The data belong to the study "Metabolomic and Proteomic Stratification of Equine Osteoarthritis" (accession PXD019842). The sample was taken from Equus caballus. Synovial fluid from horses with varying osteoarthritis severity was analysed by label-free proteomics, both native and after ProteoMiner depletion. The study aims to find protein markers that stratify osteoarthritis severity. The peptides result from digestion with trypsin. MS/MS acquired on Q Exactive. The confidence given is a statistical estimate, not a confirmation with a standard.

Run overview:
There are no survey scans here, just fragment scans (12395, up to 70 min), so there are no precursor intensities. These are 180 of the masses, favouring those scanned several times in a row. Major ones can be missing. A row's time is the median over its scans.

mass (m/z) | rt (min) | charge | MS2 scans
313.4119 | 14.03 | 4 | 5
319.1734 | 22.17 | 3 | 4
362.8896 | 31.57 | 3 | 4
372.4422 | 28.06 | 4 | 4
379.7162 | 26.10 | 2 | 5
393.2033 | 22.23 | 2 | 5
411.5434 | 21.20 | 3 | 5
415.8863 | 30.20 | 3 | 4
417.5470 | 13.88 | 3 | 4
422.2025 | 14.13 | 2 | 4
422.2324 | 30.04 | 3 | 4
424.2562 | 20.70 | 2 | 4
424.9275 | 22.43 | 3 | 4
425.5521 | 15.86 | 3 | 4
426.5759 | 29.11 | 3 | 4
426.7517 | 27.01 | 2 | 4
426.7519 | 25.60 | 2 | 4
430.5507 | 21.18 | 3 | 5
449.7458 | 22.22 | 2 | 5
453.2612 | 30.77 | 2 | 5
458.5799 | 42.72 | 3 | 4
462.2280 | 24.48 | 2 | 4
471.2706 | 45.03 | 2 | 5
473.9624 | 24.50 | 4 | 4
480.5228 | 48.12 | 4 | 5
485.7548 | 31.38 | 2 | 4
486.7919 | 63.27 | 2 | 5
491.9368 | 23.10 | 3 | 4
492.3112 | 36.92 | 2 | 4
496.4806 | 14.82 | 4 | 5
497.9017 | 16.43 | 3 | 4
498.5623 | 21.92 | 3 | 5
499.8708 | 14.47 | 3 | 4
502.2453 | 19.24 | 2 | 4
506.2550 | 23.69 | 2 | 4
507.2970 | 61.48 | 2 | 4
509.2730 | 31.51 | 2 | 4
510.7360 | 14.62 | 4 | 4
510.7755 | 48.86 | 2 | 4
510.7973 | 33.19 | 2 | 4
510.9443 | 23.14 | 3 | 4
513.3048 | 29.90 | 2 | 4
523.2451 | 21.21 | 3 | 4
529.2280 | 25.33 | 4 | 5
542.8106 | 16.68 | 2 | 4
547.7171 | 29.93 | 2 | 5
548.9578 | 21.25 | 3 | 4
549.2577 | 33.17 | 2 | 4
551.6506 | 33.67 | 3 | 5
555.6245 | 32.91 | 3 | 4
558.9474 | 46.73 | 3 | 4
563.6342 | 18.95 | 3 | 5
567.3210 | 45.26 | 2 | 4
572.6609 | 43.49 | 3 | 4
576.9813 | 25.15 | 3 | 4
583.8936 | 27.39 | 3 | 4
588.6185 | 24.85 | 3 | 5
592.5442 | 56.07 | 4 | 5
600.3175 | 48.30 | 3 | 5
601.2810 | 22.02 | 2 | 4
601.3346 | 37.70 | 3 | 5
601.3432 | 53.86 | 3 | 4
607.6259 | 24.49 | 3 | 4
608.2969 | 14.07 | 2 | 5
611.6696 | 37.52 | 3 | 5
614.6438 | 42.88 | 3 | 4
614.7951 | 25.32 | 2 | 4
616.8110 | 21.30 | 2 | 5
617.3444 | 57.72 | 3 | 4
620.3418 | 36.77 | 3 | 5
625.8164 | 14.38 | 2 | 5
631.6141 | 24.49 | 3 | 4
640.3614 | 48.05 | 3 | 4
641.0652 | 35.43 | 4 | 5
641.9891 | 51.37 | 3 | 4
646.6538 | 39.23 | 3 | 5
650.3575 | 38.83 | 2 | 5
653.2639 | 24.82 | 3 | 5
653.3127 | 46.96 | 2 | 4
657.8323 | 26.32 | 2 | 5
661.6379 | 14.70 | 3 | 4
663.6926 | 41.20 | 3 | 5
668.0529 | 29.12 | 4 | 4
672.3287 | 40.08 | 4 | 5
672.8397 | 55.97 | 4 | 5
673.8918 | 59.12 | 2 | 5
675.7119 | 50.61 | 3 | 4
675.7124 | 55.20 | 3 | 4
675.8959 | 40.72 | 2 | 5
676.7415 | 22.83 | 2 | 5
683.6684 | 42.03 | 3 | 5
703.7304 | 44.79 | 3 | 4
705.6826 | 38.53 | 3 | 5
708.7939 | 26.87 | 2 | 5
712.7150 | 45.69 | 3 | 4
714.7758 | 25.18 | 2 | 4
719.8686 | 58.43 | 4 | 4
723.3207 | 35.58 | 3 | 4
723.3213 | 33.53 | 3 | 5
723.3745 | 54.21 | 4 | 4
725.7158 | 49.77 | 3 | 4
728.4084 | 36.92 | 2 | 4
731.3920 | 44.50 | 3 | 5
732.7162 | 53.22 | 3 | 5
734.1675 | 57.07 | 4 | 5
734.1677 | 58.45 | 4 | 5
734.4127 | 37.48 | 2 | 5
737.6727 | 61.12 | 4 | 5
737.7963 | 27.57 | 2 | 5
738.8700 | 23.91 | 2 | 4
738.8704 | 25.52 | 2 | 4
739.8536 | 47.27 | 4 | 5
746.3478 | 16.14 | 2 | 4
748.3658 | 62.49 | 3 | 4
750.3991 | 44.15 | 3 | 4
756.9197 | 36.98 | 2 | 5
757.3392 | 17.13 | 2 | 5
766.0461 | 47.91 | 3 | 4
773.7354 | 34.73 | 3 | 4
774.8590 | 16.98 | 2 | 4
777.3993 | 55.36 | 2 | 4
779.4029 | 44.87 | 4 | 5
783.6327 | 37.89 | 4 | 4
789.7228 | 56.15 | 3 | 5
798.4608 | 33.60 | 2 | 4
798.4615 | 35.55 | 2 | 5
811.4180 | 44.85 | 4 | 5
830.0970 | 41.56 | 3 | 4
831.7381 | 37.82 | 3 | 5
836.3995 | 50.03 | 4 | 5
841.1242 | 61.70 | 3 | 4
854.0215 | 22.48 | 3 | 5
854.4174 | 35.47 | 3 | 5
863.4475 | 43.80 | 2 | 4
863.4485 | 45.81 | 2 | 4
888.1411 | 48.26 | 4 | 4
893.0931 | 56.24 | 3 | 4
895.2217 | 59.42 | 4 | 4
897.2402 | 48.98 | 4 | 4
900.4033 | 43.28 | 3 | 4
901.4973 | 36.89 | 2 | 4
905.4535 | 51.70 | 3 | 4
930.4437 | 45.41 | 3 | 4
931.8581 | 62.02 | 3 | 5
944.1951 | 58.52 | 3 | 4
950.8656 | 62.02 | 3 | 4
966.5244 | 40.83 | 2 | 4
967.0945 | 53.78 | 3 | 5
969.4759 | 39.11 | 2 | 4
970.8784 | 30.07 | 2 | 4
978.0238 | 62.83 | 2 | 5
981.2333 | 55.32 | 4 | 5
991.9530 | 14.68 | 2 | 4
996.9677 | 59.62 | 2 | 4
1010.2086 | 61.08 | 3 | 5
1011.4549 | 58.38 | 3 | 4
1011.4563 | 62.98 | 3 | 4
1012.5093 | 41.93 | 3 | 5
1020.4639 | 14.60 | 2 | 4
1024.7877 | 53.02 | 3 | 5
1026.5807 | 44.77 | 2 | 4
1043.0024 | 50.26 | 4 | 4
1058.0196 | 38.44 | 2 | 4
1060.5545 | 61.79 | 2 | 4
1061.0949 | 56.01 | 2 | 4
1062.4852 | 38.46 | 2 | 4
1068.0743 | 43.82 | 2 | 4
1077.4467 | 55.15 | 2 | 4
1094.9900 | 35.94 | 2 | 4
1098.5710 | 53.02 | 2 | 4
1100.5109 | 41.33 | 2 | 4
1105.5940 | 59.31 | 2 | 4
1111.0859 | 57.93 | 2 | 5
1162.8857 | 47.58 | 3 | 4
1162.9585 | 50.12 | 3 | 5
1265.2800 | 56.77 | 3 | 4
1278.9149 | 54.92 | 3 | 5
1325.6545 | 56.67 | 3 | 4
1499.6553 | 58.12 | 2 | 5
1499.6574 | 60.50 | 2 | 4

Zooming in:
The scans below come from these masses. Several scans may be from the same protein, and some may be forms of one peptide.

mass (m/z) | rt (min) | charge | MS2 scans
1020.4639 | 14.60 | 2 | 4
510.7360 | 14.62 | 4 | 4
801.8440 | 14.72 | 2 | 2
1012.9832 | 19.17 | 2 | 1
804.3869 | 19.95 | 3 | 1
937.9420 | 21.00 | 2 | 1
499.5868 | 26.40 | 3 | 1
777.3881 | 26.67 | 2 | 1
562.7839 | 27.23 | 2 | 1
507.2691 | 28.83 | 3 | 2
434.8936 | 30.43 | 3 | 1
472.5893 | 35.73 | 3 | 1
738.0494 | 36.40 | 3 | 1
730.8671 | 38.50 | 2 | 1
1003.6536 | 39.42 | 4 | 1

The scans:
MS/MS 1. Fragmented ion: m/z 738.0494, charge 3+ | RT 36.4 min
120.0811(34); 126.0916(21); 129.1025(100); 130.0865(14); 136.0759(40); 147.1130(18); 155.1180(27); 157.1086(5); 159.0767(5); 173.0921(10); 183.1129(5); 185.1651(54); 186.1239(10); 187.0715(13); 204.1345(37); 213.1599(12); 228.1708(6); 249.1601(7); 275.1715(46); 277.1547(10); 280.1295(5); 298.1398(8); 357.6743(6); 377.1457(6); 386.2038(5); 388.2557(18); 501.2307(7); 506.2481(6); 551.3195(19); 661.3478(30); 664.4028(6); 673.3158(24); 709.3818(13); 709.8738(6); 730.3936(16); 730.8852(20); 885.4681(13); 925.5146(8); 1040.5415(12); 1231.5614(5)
Top hit: IVK[Carbamidomethyl]GEADAMSLDGGFIYIAGK
Estimated probability: 10%
Lower-ranked matches: IVKGE[Carbamidomethyl]ADAMSLDGGFIYIAGK, 5%; [Carbamidomethyl]-IVKGEADAMSLDGGFIYIAGK, 5%; IVKGEAD[Carbamidomethyl]AMSLDGGFIYIAGK, 5%; none of these, 75%
Same sequence; the site is what is uncertain.
Source protein: Serotransferrin (TF, P27425), if the peptide is right
Assigned peaks (top candidate):
120.0811(34) imm F; 126.0916(21) n/a; 129.1025(100) y(1)-H2O; 130.0865(14) y(1)-NH3; 136.0759(40) imm Y; 147.1130(18) y(1); 155.1180(27) n/a; 157.1086(5) n/a; 159.0767(5) internal GE-CO; 173.0921(10) n/a; 183.1129(5) n/a; 185.1651(54) a(2); 186.1239(10) y(2)-H2O; 187.0715(13) internal GE; 204.1345(37) y(2); 213.1599(12) b(2); 228.1708(6) n/a; 249.1601(7) internal IY-CO; 275.1715(46) y(3); 277.1547(10) internal IY; 280.1295(5) n/a; 298.1398(8) n/a; 357.6743(6) n/a; 377.1457(6) internal DGGF; 386.2038(5) n/a; 388.2557(18) y(4); 501.2307(7) n/a; 506.2481(6) n/a; 551.3195(19) y(5); 661.3478(30) n/a; 664.4028(6) y(6); 673.3158(24) n/a; 709.3818(13) n/a; 709.8738(6) n/a; 730.3936(16) n/a; 730.8852(20) n/a; 885.4681(13) n/a; 925.5146(8) y(9); 1040.5415(12) y(10); 1231.5614(5) n/a

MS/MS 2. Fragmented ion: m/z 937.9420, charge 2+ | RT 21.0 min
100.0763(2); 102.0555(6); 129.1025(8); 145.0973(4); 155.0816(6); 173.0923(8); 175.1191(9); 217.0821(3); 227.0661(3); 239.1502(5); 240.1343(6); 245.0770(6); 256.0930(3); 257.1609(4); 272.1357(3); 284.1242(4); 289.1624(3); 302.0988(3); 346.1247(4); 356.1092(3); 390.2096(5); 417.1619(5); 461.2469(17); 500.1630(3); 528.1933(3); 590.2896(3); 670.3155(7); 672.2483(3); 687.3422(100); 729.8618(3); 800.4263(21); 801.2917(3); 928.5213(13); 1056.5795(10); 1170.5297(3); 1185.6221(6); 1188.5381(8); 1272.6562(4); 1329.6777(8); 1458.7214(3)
Top hit: ATEDEGSEQKIPEATNR
Estimated probability: 99%
Source protein: Antithrombin-III (SERPINC1, A0A9L0S3J2)
Assigned peaks:
100.0763(2) n/a; 102.0555(6) imm E; 129.1025(8) n/a; 145.0973(4) a(2); 155.0816(6) b(2)-H2O; 173.0923(8) b(2); 175.1191(9) y(1); 217.0821(3) internal SE; 227.0661(3) internal ED-H2O; 239.1502(5) n/a; 240.1343(6) n/a; 245.0770(6) internal ED; 256.0930(3) n/a; 257.1609(4) internal QK; 272.1357(3) y(2)-NH3; 284.1242(4) b(3)-H2O; 289.1624(3) y(2); 302.0988(3) internal DEG; 346.1247(4) internal TED; 356.1092(3) n/a; 390.2096(5) y(3); 417.1619(5) b(4); 461.2469(17) y(4); 500.1630(3) n/a; 528.1933(3) b(5)-H2O; 590.2896(3) y(5); 670.3155(7) y(6)-NH3; 672.2483(3) b(7)-H2O; 687.3422(100) y(6); 729.8618(3) y(13)++; 800.4263(21) y(7); 801.2917(3) b(8)-H2O; 928.5213(13) y(8); 1056.5795(10) y(9); 1170.5297(3) b(11)-H2O; 1185.6221(6) y(10); 1188.5381(8) b(11); 1272.6562(4) y(11); 1329.6777(8) y(12); 1458.7214(3) y(13)

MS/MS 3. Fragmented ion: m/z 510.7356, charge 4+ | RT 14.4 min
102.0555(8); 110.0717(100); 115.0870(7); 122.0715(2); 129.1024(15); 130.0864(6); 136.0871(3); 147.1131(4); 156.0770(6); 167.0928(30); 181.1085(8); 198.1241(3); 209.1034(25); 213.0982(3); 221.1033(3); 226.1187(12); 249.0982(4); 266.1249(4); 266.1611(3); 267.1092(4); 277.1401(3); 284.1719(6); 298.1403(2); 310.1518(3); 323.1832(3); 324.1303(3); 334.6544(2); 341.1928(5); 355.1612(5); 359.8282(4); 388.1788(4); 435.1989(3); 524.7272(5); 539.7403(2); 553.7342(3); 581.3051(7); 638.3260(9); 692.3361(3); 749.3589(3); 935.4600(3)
Top hit: HATKDDNEH[Carbamidomethyl]PQEPAEHK
Estimated probability: 45%
Lower-ranked matches: HATKDDNE[Carbamidomethyl]HPQEPAEHK, 15%; HATKDDNEHPQEPAEH[Carbamidomethyl]K, 10%; none of these, 30%
Same sequence; the site is what is uncertain.
Source protein: Serpin family A member 1 (SERPINA1, F7CYP1), if the peptide is right
Assigned peaks (top candidate):
102.0555(8) imm E; 110.0717(100) imm H; 115.0870(7) n/a; 122.0715(2) n/a; 129.1024(15) y(1)-H2O; 130.0864(6) y(1)-NH3; 136.0871(3) n/a; 147.1131(4) y(1); 156.0770(6) n/a; 167.0928(30) n/a; 181.1085(8) a(2); 198.1241(3) internal PQ-CO; 209.1034(25) b(2); 213.0982(3) n/a; 221.1033(3) n/a; 226.1187(12) internal PQ; 249.0982(4) internal EH-H2O; 266.1249(4) n/a; 266.1611(3) y(2)-H2O; 267.1092(4) internal EH; 277.1401(3) b(5)++; 284.1719(6) y(2); 298.1403(2) internal EPA; 310.1518(3) b(3); 323.1832(3) n/a; 324.1303(3) internal EH[Carbamidomethyl]; 334.6544(2) b(6)++; 341.1928(5) n/a; 355.1612(5) internal PQE; 359.8282(4) n/a; 388.1788(4) n/a; 435.1989(3) internal PAEH; 524.7272(5) n/a; 539.7403(2) n/a; 553.7342(3) n/a; 581.3051(7) y(5); 638.3260(9) n/a; 692.3361(3) y(6)-H2O; 749.3589(3) n/a; 935.4600(3) y(8)

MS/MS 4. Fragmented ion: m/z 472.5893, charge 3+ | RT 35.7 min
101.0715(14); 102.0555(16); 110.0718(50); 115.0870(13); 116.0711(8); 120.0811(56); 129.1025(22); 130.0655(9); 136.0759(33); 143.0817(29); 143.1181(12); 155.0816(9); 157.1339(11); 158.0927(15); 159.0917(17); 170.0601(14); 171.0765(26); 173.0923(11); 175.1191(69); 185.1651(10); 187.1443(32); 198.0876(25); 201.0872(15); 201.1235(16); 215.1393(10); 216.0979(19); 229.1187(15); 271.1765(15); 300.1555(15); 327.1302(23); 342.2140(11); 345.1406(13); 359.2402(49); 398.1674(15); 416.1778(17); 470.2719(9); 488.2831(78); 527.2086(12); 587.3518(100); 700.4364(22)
Top hit: [Carbamidomethyl]-GTEAAGATIVEAIR
Estimated probability: 70%
Lower-ranked matches: none of these, 30%
Source protein: Serpin family A member 1 (SERPINA1, F7CYP1), if the peptide is right
Assigned peaks:
101.0715(14) n/a; 102.0555(16) imm E; 110.0718(50) n/a; 115.0870(13) internal AA-CO; 116.0711(8) n/a; 120.0811(56) n/a; 129.1025(22) n/a; 130.0655(9) n/a; 136.0759(33) n/a; 143.0817(29) internal AA; 143.1181(12) n/a; 155.0816(9) internal AT-H2O; 157.1339(11) n/a; 158.0927(15) y(1)-NH3; 159.0917(17) n/a; 170.0601(14) n/a; 171.0765(26) n/a; 173.0923(11) internal AT; 175.1191(69) y(1); 185.1651(10) n/a; 187.1443(32) internal TI-CO; 198.0876(25) b(2)-H2O; 201.0872(15) internal EA; 201.1235(16) internal VE-CO; 215.1393(10) internal TI; 216.0979(19) b(2); 229.1187(15) internal VE; 271.1765(15) y(2)-NH3; 300.1555(15) internal VEA; 327.1302(23) b(3)-H2O; 342.2140(11) y(3)-NH3; 345.1406(13) b(3); 359.2402(49) y(3); 398.1674(15) b(4)-H2O; 416.1778(17) b(4); 470.2719(9) y(4)-H2O; 488.2831(78) y(4); 527.2086(12) n/a; 587.3518(100) y(5); 700.4364(22) y(6)

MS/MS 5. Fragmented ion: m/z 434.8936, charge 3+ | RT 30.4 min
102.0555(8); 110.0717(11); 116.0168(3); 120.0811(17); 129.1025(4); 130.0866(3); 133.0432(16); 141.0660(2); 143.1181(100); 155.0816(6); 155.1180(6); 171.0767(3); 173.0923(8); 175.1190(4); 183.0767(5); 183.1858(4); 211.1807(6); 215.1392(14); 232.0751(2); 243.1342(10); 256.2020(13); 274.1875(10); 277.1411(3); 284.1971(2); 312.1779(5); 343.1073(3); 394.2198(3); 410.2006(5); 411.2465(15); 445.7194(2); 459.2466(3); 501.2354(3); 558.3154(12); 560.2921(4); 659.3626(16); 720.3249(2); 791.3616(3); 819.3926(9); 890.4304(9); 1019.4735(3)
Top hit: [Carbamidomethyl]-LLEAC[Carbamidomethyl]TFHRV
Estimated probability: 70%
Lower-ranked matches: none of these, 30%
Source protein: Serotransferrin (TF, P27425), if the peptide is right
Assigned peaks:
102.0555(8) imm E; 110.0717(11) imm H; 116.0168(3) n/a; 120.0811(17) imm F; 129.1025(4) n/a; 130.0866(3) n/a; 133.0432(16) imm C(cam); 141.0660(2) n/a; 143.1181(100) a(1); 155.0816(6) n/a; 155.1180(6) n/a; 171.0767(3) n/a; 173.0923(8) n/a; 175.1190(4) n/a; 183.0767(5) n/a; 183.1858(4) n/a; 211.1807(6) n/a; 215.1392(14) internal LE-CO; 232.0751(2) internal AC[Carbamidomethyl]; 243.1342(10) internal LE; 256.2020(13) a(2); 274.1875(10) y(2); 277.1411(3) n/a; 284.1971(2) b(2); 312.1779(5) n/a; 343.1073(3) n/a; 394.2198(3) y(3)-NH3; 410.2006(5) y(6)++; 411.2465(15) y(3); 445.7194(2) y(7)++; 459.2466(3) n/a; 501.2354(3) y(8)-H2O++; 558.3154(12) y(4); 560.2921(4) n/a; 659.3626(16) y(5); 720.3249(2) n/a; 791.3616(3) n/a; 819.3926(9) y(6); 890.4304(9) y(7); 1019.4735(3) y(8)

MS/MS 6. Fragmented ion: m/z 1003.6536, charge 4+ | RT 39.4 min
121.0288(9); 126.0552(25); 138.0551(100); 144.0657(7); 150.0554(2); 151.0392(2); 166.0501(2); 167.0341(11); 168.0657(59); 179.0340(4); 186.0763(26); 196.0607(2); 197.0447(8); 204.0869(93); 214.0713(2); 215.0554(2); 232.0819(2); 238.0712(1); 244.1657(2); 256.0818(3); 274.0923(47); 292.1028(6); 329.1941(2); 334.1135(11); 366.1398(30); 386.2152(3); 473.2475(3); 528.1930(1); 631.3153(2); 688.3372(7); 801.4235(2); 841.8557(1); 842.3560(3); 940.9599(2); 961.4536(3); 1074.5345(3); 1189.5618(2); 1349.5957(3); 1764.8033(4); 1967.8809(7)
Top hit: N[Glycan:HexNAc5Hex4NeuAc2]STLC[Carbamidomethyl]DLC[Carbamidomethyl]IGSASGPGR as its M+1 isotope
Estimated probability: 90%
Source protein: Serotransferrin (TF, P27425) (or a close relative)
Assigned peaks:
121.0288(9) n/a; 126.0552(25) n/a; 138.0551(100) HexNAc fragment oxonium; 144.0657(7) HexNAc fragment oxonium; 150.0554(2) n/a; 151.0392(2) n/a; 166.0501(2) n/a; 167.0341(11) n/a; 168.0657(59) HexNAc-2H2O oxonium; 179.0340(4) n/a; 186.0763(26) HexNAc-H2O oxonium; 196.0607(2) n/a; 197.0447(8) n/a; 204.0869(93) HexNAc oxonium; 214.0713(2) n/a; 215.0554(2) n/a; 232.0819(2) n/a; 238.0712(1) n/a; 244.1657(2) n/a; 256.0818(3) n/a; 274.0923(47) NeuAc-H2O oxonium; 292.1028(6) NeuAc oxonium; 329.1941(2) y(3); 334.1135(11) n/a; 366.1398(30) HexHexNAc oxonium; 386.2152(3) y(4); 473.2475(3) y(5); 528.1930(1) Hex2HexNAc oxonium; 631.3153(2) y(7); 688.3372(7) y(8); 801.4235(2) y(9); 841.8557(1) n/a; 842.3560(3) n/a; 940.9599(2) n/a; 961.4536(3) y(10); 1074.5345(3) y(11); 1189.5618(2) y(12); 1349.5957(3) y(13); 1764.8033(4) Y0; 1967.8809(7) Y1

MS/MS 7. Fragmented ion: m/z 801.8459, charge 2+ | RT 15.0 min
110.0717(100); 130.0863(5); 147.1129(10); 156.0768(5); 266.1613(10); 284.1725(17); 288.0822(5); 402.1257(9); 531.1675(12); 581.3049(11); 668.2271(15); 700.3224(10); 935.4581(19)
Top hit: [Carbamidomethyl]-DDNEHPQEPAEHK
Estimated probability: 70%
Lower-ranked matches: none of these, 30%
Source protein: Serpin family A member 1 (SERPINA1, F7CYP1), if the peptide is right
Assigned peaks:
110.0717(100) imm H; 130.0863(5) y(1)-NH3; 147.1129(10) y(1); 156.0768(5) n/a; 266.1613(10) y(2)-H2O; 284.1725(17) y(2); 288.0822(5) b(2); 402.1257(9) b(3); 531.1675(12) b(4); 581.3049(11) y(5); 668.2271(15) b(5); 700.3224(10) n/a; 935.4581(19) y(8)

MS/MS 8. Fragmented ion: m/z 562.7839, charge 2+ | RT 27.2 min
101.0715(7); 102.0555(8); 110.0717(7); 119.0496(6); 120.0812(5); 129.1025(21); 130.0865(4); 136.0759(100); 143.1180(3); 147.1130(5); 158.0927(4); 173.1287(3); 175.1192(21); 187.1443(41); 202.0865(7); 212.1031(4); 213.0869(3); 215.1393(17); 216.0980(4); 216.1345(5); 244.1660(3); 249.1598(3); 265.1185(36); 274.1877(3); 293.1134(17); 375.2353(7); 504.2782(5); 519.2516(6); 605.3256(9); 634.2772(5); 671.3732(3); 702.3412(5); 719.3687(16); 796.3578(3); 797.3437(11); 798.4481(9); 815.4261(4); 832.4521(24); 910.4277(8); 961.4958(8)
Top hit: YELNTETVR
Estimated probability: 99%
Source protein: Myocilin (MYOC, F6QKR7)
Assigned peaks:
101.0715(7) n/a; 102.0555(8) imm E; 110.0717(7) n/a; 119.0496(6) n/a; 120.0812(5) n/a; 129.1025(21) n/a; 130.0865(4) n/a; 136.0759(100) imm Y; 143.1180(3) n/a; 147.1130(5) n/a; 158.0927(4) y(1)-NH3; 173.1287(3) n/a; 175.1192(21) y(1); 187.1443(41) n/a; 202.0865(7) n/a; 212.1031(4) n/a; 213.0869(3) n/a; 215.1393(17) n/a; 216.0980(4) internal NT; 216.1345(5) n/a; 244.1660(3) n/a; 249.1598(3) n/a; 265.1185(36) a(2); 274.1877(3) y(2); 293.1134(17) b(2); 375.2353(7) y(3); 504.2782(5) y(4); 519.2516(6) n/a; 605.3256(9) y(5); 634.2772(5) n/a; 671.3732(3) n/a; 702.3412(5) y(6)-NH3; 719.3687(16) y(6); 796.3578(3) n/a; 797.3437(11) n/a; 798.4481(9) n/a; 815.4261(4) y(7)-NH3; 832.4521(24) y(7); 910.4277(8) n/a; 961.4958(8) y(8)

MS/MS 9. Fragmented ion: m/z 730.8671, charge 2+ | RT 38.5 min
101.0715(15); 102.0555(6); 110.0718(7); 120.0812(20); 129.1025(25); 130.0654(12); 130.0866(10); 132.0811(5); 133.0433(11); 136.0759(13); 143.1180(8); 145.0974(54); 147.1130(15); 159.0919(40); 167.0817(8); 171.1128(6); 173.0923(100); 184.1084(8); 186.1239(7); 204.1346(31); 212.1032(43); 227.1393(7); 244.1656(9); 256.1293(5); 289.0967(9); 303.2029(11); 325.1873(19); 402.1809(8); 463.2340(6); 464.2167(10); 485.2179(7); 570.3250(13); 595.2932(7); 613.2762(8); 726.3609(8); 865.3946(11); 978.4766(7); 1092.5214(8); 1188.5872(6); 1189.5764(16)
Top hit: TAVPNLC[Carbamidomethyl]Q[Deamidated]LC[Carbamidomethyl]VGK
Estimated probability: 95%
Source protein: Serotransferrin (TF, P27425)
Assigned peaks:
101.0715(15) n/a; 102.0555(6) n/a; 110.0718(7) n/a; 120.0812(20) n/a; 129.1025(25) y(1)-H2O; 130.0654(12) n/a; 130.0866(10) y(1)-NH3; 132.0811(5) n/a; 133.0433(11) imm C(cam); 136.0759(13) n/a; 143.1180(8) internal AV-CO; 145.0974(54) a(2); 147.1130(15) y(1); 159.0919(40) n/a; 167.0817(8) n/a; 171.1128(6) internal AV; 173.0923(100) b(2); 184.1084(8) internal PN-CO; 186.1239(7) y(2)-H2O; 204.1346(31) y(2); 212.1032(43) internal PN; 227.1393(7) n/a; 244.1656(9) a(3); 256.1293(5) n/a; 289.0967(9) n/a; 303.2029(11) y(3); 325.1873(19) internal PNL; 402.1809(8) n/a; 463.2340(6) y(4); 464.2167(10) n/a; 485.2179(7) internal PNLC[Carbamidomethyl]; 570.3250(13) n/a; 595.2932(7) y(10)++; 613.2762(8) n/a; 726.3609(8) n/a; 865.3946(11) y(7); 978.4766(7) y(8); 1092.5214(8) y(9); 1188.5872(6) n/a; 1189.5764(16) y(10)

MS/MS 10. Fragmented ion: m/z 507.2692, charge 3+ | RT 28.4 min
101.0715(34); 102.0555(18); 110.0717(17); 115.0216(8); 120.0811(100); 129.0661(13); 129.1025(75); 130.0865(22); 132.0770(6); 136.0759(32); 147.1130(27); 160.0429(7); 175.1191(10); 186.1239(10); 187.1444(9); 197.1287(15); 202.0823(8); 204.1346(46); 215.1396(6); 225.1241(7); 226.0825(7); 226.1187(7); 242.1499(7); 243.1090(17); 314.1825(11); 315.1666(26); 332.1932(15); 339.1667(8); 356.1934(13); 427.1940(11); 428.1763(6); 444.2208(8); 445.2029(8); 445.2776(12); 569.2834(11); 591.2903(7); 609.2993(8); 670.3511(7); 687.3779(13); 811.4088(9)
Top hit: [Carbamyl]-KASDFQLNQLQGK
Estimated probability: 85%
Lower-ranked matches: none of these, 15%
Source protein: a variant or close relative of Serotransferrin (TF, P27425)
Assigned peaks:
101.0715(34) imm Q; 102.0555(18) n/a; 110.0717(17) n/a; 115.0216(8) n/a; 120.0811(100) imm F; 129.0661(13) n/a; 129.1025(75) y(1)-H2O; 130.0865(22) y(1)-NH3; 132.0770(6) n/a; 136.0759(32) n/a; 147.1130(27) y(1); 160.0429(7) n/a; 175.1191(10) n/a; 186.1239(10) y(2)-H2O; 187.1444(9) n/a; 197.1287(15) n/a; 202.0823(8) n/a; 204.1346(46) y(2); 215.1396(6) n/a; 225.1241(7) n/a; 226.0825(7) n/a; 226.1187(7) b(2)-NH3; 242.1499(7) internal QL; 243.1090(17) internal NQ; 314.1825(11) y(3)-H2O; 315.1666(26) y(3)-NH3; 332.1932(15) y(3); 339.1667(8) n/a; 356.1934(13) internal QLN; 427.1940(11) b(4)-H2O; 428.1763(6) b(4)-NH3; 444.2208(8) n/a; 445.2029(8) b(4); 445.2776(12) y(4); 569.2834(11) n/a; 591.2903(7) n/a; 609.2993(8) n/a; 670.3511(7) y(6)-NH3; 687.3779(13) y(6); 811.4088(9) n/a

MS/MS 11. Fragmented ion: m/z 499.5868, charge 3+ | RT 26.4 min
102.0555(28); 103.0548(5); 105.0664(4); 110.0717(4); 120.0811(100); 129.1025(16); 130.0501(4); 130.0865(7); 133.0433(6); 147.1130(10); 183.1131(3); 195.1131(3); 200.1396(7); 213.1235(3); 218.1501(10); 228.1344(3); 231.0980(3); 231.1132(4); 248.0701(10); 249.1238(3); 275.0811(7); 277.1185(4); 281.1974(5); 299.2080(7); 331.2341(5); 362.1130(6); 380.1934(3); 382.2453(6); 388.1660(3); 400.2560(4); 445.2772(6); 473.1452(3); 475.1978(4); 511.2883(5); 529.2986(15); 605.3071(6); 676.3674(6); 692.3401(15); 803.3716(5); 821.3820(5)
Top hit: KAVTEFESC[Carbamidomethyl]NLAK
Estimated probability: 99%
Source protein: a variant or close relative of Serotransferrin (TF, P27425)
Assigned peaks:
102.0555(28) imm E; 103.0548(5) n/a; 105.0664(4) n/a; 110.0717(4) n/a; 120.0811(100) imm F; 129.1025(16) y(1)-H2O; 130.0501(4) n/a; 130.0865(7) y(1)-NH3; 133.0433(6) imm C(cam); 147.1130(10) y(1); 183.1131(3) b(2)-NH3; 195.1131(3) n/a; 200.1396(7) b(2); 213.1235(3) n/a; 218.1501(10) y(2); 228.1344(3) internal NL; 231.0980(3) internal TE; 231.1132(4) n/a; 248.0701(10) internal SC[Carbamidomethyl]; 249.1238(3) internal EF-CO; 275.0811(7) internal C[Carbamidomethyl]N; 277.1185(4) internal EF; 281.1974(5) b(3)-H2O; 299.2080(7) b(3); 331.2341(5) y(3); 362.1130(6) internal SC[Carbamidomethyl]N; 380.1934(3) n/a; 382.2453(6) b(4)-H2O; 388.1660(3) internal C[Carbamidomethyl]NL; 400.2560(4) b(4); 445.2772(6) y(4); 473.1452(3) n/a; 475.1978(4) internal SC[Carbamidomethyl]NL; 511.2883(5) b(5)-H2O; 529.2986(15) b(5); 605.3071(6) y(5); 676.3674(6) b(6); 692.3401(15) y(6); 803.3716(5) y(7)-H2O; 821.3820(5) y(7)

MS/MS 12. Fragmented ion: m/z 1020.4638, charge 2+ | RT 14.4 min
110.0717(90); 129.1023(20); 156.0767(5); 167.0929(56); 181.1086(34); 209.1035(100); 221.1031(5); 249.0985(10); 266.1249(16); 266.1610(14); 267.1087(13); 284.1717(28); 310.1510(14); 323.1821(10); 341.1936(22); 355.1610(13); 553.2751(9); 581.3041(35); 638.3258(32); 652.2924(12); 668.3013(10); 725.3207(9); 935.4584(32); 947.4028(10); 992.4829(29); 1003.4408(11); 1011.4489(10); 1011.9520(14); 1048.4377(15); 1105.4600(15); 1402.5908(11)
Top hit: HATKDDNEHPQEPAEH[Carbamidomethyl]K
Estimated probability: 35%
Lower-ranked matches: HATKDDNEH[Carbamidomethyl]PQEPAEHK, 15%; HATKDDNEHPQEPAE[Carbamidomethyl]HK, 10%; none of these, 40%
Same sequence; the site is what is uncertain.
Source protein: Serpin family A member 1 (SERPINA1, F7CYP1), if the peptide is right
Assigned peaks (top candidate):
110.0717(90) imm H; 129.1023(20) y(1)-H2O; 156.0767(5) n/a; 167.0929(56) n/a; 181.1086(34) a(2); 209.1035(100) b(2); 221.1031(5) n/a; 249.0985(10) internal EH-H2O; 266.1249(16) n/a; 266.1610(14) n/a; 267.1087(13) internal EH; 284.1717(28) n/a; 310.1510(14) b(3); 323.1821(10) y(2)-H2O; 341.1936(22) y(2); 355.1610(13) internal PQE; 553.2751(9) b(5); 581.3041(35) n/a; 638.3258(32) y(5); 652.2924(12) internal PQEPAE; 668.3013(10) b(6); 725.3207(9) n/a; 935.4584(32) n/a; 947.4028(10) b(16)++; 992.4829(29) y(8); 1003.4408(11) n/a; 1011.4489(10) p-H2O++; 1011.9520(14) p-NH3++; 1048.4377(15) b(9); 1105.4600(15) n/a; 1402.5908(11) b(12)

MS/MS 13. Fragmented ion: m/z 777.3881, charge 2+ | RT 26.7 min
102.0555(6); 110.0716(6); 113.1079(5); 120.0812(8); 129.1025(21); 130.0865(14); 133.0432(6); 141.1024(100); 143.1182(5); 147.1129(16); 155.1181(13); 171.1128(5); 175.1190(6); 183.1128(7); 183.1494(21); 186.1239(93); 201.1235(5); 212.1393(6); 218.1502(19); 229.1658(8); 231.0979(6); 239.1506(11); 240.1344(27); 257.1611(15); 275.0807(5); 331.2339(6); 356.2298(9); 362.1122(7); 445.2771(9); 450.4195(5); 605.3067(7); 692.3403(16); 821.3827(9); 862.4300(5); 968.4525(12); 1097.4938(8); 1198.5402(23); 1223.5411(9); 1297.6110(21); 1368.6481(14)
Compared with scan 11, this peptide measures about 57.02 Da heavier. Shared peaks include scan 11's y(1), y(2), y(3), y(4), y(5), y(6) and y(7). Shifted by that mass: that scan's b(2) to 257.1611, b(3) to 356.2298.
Top hit: [Carbamidomethyl]-KAVTEFESC[Carbamidomethyl]NLAK
Estimated probability: 85%
Lower-ranked matches: none of these, 15%
Source protein: a variant or close relative of Serotransferrin (TF, P27425)
Assigned peaks:
102.0555(6) imm E; 110.0716(6) n/a; 113.1079(5) n/a; 120.0812(8) imm F; 129.1025(21) y(1)-H2O; 130.0865(14) y(1)-NH3; 133.0432(6) imm C(cam); 141.1024(100) n/a; 143.1182(5) internal AV-CO; 147.1129(16) y(1); 155.1181(13) n/a; 171.1128(5) internal AV; 175.1190(6) n/a; 183.1128(7) n/a; 183.1494(21) n/a; 186.1239(93) b(1); 201.1235(5) y(2)-NH3; 212.1393(6) n/a; 218.1502(19) y(2); 229.1658(8) a(2); 231.0979(6) internal TE; 239.1506(11) b(2)-H2O; 240.1344(27) b(2)-NH3; 257.1611(15) b(2); 275.0807(5) internal C[Carbamidomethyl]N; 331.2339(6) y(3); 356.2298(9) b(3); 362.1122(7) internal SC[Carbamidomethyl]N; 445.2771(9) y(4); 450.4195(5) n/a; 605.3067(7) y(5); 692.3403(16) y(6); 821.3827(9) y(7); 862.4300(5) b(7); 968.4525(12) y(8); 1097.4938(8) y(9); 1198.5402(23) y(10); 1223.5411(9) b(10); 1297.6110(21) y(11); 1368.6481(14) y(12)

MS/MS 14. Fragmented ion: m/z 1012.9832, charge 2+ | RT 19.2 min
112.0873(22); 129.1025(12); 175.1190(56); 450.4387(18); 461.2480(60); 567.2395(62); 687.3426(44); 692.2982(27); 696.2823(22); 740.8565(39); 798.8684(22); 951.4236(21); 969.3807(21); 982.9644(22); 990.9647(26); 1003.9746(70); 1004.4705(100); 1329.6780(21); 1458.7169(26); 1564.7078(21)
Top hit: KATEDEGSEQKIPEATNR + a sodium ion in place of a proton (+21.982 Da) (site open)
Estimated probability: 40%
Lower-ranked matches: none of these, 60%
Source protein: Antithrombin-III (SERPINC1, A0A9L0S3J2), if the peptide is right
Assigned peaks:
112.0873(22) imm R-NH3; 129.1025(12) n/a; 175.1190(56) y(1); 450.4387(18) n/a; 461.2480(60) y(4); 567.2395(62) b(5); 687.3426(44) y(6); 692.2982(27) n/a; 696.2823(22) b(6); 740.8565(39) n/a; 798.8684(22) n/a; 951.4236(21) n/a; 969.3807(21) b(9); 982.9644(22) n/a; 990.9647(26) n/a; 1003.9746(70) p-H2O++; 1004.4705(100) p-NH3++; 1329.6780(21) y(12); 1458.7169(26) y(13); 1564.7078(21) b(14)

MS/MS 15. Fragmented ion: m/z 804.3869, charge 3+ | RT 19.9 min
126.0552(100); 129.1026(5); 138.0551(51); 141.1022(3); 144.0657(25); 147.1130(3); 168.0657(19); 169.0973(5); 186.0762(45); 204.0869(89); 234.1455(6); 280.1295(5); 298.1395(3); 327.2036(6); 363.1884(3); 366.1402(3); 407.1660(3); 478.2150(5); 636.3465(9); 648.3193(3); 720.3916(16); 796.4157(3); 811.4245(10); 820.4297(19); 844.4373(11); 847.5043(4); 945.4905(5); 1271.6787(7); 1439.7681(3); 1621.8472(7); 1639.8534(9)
Top hit: EAPAPTKTPVAVDESK with O-linked sugar of composition HexNAc3Hex1 (+771.291 Da) (unlocalised)
Estimated probability: 90%
Source protein: ECRG4 augurin (A0A9L0SGK4)
Assigned peaks:
126.0552(100) n/a; 129.1026(5) y(1)-H2O; 138.0551(51) HexNAc fragment oxonium; 141.1022(3) internal AP-CO; 144.0657(25) HexNAc fragment oxonium; 147.1130(3) y(1); 168.0657(19) HexNAc-2H2O oxonium; 169.0973(5) internal AP; 186.0762(45) HexNAc-H2O oxonium; 204.0869(89) HexNAc oxonium; 234.1455(6) y(2); 280.1295(5) b(3)-H2O; 298.1395(3) b(3); 327.2036(6) internal PTK; 363.1884(3) y(3); 366.1402(3) HexHexNAc oxonium; 407.1660(3) n/a; 478.2150(5) y(4); 636.3465(9) y(12)++; 648.3193(3) y(6); 720.3916(16) y(14)++; 796.4157(3) b(8); 811.4245(10) n/a; 820.4297(19) Y0++; 844.4373(11) y(8); 847.5043(4) n/a; 945.4905(5) y(9); 1271.6787(7) y(12); 1439.7681(3) y(14); 1621.8472(7) n/a; 1639.8534(9) Y0

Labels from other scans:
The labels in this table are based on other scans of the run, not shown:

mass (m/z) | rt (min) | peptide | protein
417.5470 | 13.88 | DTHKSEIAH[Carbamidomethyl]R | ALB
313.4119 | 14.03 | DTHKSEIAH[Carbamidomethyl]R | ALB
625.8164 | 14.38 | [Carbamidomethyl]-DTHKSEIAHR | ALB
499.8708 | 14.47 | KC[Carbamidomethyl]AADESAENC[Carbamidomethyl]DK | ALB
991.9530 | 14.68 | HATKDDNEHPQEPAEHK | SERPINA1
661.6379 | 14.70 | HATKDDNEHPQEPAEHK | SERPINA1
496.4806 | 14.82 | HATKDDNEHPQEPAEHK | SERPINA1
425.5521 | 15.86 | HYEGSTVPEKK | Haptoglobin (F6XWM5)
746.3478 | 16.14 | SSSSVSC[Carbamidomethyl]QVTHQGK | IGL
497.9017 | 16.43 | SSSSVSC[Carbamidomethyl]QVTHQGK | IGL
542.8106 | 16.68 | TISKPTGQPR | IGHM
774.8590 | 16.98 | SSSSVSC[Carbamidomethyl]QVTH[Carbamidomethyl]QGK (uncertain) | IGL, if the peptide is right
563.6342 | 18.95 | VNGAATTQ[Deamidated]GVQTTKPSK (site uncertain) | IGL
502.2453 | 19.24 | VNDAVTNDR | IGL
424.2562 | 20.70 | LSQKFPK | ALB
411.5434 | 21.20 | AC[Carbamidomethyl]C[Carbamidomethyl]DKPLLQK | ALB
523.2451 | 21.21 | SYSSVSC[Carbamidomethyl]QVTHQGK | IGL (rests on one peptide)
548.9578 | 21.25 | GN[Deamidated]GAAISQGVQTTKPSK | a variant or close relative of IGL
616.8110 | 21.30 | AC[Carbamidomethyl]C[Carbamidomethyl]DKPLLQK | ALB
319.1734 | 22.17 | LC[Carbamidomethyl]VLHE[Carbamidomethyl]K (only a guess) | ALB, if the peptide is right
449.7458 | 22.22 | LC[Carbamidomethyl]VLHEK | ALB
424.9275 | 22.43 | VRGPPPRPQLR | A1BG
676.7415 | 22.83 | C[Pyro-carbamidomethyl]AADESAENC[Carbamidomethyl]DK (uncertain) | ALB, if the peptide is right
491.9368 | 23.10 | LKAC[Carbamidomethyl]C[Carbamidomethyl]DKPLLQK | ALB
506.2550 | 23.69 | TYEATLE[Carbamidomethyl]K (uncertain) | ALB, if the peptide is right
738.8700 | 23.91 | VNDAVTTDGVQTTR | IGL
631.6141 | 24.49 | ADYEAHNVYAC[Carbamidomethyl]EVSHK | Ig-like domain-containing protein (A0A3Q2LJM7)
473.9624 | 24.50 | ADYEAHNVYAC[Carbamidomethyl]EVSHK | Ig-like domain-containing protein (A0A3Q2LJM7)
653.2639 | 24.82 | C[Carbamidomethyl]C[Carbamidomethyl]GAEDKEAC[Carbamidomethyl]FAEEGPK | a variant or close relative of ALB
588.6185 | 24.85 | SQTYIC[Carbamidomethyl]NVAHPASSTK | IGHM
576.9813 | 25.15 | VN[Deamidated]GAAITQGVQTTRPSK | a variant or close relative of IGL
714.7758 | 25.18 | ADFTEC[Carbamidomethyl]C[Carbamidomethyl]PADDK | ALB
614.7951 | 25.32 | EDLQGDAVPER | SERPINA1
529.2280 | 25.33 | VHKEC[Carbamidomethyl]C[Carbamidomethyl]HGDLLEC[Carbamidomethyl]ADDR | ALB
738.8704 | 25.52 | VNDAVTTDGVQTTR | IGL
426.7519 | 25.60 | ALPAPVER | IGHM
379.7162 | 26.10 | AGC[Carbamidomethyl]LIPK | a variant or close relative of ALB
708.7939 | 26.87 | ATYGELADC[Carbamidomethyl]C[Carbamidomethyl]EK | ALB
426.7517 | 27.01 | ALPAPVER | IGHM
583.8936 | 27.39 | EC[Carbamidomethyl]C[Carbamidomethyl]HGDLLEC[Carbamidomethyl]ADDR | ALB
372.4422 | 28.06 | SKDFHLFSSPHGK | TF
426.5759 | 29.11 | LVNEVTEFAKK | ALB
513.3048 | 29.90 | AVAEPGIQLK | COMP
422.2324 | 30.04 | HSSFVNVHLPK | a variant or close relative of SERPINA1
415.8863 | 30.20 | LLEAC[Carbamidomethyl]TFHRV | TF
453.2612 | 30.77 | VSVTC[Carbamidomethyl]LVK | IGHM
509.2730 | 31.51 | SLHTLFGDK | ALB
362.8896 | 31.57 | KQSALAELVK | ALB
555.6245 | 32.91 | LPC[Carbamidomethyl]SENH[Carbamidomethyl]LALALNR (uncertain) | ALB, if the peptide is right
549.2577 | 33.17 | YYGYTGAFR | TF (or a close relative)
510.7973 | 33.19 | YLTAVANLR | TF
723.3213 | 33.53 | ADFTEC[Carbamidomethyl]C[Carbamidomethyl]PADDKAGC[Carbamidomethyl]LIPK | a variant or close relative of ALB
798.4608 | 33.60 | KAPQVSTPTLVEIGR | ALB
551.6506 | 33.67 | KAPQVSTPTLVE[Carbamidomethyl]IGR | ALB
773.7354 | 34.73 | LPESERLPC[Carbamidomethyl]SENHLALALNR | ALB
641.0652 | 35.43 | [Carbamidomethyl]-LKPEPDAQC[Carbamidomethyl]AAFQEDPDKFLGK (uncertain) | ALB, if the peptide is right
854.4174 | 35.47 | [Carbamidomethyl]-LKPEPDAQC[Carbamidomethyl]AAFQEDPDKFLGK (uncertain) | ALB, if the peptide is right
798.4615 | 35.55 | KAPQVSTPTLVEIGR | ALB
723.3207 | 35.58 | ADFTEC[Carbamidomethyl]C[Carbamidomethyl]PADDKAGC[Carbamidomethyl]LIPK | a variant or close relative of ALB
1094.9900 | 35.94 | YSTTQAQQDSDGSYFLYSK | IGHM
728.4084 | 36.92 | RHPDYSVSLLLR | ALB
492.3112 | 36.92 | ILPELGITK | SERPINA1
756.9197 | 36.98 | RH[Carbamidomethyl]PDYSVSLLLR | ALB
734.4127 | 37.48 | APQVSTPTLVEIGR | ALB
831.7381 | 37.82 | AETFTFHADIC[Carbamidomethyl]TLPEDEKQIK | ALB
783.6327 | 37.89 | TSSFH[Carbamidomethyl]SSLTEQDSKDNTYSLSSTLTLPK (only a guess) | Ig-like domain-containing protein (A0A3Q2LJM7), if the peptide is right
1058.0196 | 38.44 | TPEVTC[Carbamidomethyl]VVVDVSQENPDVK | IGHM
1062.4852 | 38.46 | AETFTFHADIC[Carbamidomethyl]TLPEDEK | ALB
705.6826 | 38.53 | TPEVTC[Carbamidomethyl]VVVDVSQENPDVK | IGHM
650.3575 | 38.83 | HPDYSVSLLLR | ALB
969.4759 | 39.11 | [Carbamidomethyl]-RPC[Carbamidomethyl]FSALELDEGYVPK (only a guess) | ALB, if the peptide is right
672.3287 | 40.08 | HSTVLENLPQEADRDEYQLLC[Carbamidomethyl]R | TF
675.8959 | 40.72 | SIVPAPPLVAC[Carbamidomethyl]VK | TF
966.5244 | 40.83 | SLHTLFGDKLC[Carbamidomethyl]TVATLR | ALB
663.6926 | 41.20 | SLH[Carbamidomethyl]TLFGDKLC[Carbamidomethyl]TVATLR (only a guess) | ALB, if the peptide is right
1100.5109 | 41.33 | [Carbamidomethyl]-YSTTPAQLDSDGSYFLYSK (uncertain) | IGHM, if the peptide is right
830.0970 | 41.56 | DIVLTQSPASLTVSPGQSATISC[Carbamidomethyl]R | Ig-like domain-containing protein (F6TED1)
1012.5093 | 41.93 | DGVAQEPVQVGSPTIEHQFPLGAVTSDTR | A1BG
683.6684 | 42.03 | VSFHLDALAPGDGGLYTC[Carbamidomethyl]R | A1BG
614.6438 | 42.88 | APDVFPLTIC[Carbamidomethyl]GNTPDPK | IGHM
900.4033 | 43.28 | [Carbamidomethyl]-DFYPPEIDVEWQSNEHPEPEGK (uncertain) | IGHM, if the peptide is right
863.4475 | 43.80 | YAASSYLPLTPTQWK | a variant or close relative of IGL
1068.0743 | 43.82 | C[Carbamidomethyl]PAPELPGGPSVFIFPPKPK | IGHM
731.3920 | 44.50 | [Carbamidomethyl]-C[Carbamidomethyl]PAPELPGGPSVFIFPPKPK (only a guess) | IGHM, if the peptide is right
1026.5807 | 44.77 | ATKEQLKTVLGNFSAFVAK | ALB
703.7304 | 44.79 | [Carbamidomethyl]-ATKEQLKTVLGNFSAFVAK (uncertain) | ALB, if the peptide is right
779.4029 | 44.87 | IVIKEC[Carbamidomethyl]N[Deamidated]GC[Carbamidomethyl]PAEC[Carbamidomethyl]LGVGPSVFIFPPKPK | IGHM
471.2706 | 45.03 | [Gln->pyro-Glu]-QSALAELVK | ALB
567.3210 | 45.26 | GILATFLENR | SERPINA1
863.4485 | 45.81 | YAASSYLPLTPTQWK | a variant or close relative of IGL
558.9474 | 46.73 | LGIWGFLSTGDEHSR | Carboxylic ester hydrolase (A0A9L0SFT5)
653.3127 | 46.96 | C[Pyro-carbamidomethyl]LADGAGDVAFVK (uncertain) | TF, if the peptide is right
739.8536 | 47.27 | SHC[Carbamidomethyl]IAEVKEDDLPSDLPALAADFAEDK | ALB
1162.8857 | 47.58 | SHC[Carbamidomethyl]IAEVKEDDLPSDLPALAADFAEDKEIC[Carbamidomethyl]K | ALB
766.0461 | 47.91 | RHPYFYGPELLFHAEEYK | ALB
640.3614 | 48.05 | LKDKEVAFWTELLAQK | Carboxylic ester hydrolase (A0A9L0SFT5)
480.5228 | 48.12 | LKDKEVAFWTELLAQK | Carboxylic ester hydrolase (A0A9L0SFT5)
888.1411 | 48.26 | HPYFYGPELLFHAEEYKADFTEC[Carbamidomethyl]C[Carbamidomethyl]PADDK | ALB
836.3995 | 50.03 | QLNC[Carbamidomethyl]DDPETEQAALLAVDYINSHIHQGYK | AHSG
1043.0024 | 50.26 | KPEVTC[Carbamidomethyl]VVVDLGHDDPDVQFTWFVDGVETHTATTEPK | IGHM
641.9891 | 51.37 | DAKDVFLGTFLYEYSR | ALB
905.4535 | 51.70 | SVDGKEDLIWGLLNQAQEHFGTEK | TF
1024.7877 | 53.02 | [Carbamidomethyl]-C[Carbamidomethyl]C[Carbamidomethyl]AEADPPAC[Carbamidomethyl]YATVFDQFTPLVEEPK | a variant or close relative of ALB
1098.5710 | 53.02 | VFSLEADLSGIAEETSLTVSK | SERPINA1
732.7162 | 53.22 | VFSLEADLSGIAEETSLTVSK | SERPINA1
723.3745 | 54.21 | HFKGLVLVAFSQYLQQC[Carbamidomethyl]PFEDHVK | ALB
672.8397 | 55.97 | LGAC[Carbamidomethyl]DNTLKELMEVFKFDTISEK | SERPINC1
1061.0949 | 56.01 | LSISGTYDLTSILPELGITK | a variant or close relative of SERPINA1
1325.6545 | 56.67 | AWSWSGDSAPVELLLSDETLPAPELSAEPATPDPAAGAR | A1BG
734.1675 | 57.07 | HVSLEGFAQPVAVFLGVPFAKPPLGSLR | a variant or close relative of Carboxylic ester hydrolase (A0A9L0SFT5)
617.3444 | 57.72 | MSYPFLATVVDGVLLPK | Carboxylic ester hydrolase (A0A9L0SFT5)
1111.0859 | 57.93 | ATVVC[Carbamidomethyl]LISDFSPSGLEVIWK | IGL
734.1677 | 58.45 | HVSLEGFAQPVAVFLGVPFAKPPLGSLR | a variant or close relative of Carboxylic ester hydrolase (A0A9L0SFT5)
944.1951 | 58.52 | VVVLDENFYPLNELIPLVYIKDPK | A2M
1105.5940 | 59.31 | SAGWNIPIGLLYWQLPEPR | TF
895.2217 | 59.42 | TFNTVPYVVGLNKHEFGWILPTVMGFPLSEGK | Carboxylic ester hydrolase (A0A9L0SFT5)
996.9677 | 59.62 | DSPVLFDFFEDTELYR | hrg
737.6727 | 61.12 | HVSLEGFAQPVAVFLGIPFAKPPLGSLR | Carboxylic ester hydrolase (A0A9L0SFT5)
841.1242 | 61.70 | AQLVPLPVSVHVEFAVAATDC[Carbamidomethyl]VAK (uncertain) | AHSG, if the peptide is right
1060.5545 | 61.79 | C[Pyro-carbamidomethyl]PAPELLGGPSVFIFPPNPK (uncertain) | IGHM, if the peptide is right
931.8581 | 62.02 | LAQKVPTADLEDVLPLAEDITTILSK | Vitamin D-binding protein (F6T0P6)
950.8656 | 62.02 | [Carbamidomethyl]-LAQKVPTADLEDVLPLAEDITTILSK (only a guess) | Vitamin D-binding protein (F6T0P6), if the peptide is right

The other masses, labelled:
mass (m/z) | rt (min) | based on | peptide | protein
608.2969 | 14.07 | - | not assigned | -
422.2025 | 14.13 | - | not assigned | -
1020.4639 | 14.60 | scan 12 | HATKDDNEHPQEPAEH[Carbamidomethyl]K (only a guess) | SERPINA1, if the peptide is right
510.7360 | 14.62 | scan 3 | HATKDDNEH[Carbamidomethyl]PQEPAEHK (only a guess) | SERPINA1, if the peptide is right
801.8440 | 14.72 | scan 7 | [Carbamidomethyl]-DDNEHPQEPAEHK (uncertain) | SERPINA1, if the peptide is right
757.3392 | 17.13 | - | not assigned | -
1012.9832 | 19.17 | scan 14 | KATEDEGSEQKIPEATNR + a sodium ion in place of a proton (+21.982 Da) (site open) (only a guess) | SERPINC1, if the peptide is right
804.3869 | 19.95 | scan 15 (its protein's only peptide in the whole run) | EAPAPTKTPVAVDESK + O-linked sugar of composition HexNAc3Hex1 (+771.291 Da) (site open) | ECRG4 augurin (A0A9L0SGK4) (rests on one peptide)
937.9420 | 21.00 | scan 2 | ATEDEGSEQKIPEATNR | SERPINC1
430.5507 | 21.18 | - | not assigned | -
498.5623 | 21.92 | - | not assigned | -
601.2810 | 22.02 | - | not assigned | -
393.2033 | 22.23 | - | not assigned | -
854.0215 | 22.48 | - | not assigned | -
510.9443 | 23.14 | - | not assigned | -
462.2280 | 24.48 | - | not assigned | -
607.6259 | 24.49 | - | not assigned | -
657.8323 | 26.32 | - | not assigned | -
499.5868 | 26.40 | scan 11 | KAVTEFESC[Carbamidomethyl]NLAK | a variant or close relative of TF
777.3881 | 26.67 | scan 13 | [Carbamidomethyl]-KAVTEFESC[Carbamidomethyl]NLAK | a variant or close relative of TF
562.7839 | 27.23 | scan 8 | YELNTETVR | MYOC
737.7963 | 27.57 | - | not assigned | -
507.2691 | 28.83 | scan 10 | [Carbamyl]-KASDFQLNQLQGK | a variant or close relative of TF
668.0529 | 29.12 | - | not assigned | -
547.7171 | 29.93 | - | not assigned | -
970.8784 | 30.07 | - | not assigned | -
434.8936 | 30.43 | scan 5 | [Carbamidomethyl]-LLEAC[Carbamidomethyl]TFHRV (uncertain) | TF, if the peptide is right
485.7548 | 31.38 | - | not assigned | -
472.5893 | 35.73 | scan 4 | [Carbamidomethyl]-GTEAAGATIVEAIR (uncertain) | SERPINA1, if the peptide is right
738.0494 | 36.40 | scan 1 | IVK[Carbamidomethyl]GEADAMSLDGGFIYIAGK (only a guess) | TF, if the peptide is right
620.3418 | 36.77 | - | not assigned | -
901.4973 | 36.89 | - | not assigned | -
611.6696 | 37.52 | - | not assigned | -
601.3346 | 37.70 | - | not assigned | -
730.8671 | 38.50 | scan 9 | TAVPNLC[Carbamidomethyl]Q[Deamidated]LC[Carbamidomethyl]VGK | TF
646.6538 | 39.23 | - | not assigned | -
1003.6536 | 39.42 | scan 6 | N[Glycan:HexNAc5Hex4NeuAc2]STLC[Carbamidomethyl]DLC[Carbamidomethyl]IGSASGPGR as its M+1 isotope | TF (or a close relative)
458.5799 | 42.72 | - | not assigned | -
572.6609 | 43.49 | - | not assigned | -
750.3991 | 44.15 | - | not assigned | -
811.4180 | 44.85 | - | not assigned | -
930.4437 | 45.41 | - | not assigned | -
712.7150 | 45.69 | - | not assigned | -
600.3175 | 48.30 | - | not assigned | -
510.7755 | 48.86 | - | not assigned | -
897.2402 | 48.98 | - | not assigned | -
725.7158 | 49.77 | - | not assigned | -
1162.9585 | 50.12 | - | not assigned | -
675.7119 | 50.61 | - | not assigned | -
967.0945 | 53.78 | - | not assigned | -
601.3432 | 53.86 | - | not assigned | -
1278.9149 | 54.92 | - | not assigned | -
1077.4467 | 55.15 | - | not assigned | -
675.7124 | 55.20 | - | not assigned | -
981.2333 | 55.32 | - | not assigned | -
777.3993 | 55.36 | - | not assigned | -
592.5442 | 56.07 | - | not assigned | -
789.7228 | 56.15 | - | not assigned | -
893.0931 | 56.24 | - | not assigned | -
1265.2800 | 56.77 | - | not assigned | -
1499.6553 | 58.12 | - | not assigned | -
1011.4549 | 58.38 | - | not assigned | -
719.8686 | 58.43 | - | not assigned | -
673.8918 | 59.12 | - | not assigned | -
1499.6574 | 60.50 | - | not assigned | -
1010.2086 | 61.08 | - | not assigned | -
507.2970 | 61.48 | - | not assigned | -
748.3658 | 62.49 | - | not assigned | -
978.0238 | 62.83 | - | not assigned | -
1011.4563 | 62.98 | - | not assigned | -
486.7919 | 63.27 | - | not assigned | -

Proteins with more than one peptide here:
- Scans 6, 9, 10, 11 and 13: 4 peptides of Serotransferrin (TF, P27425) or of its close relatives. Scans 1 and 5 may belong here too.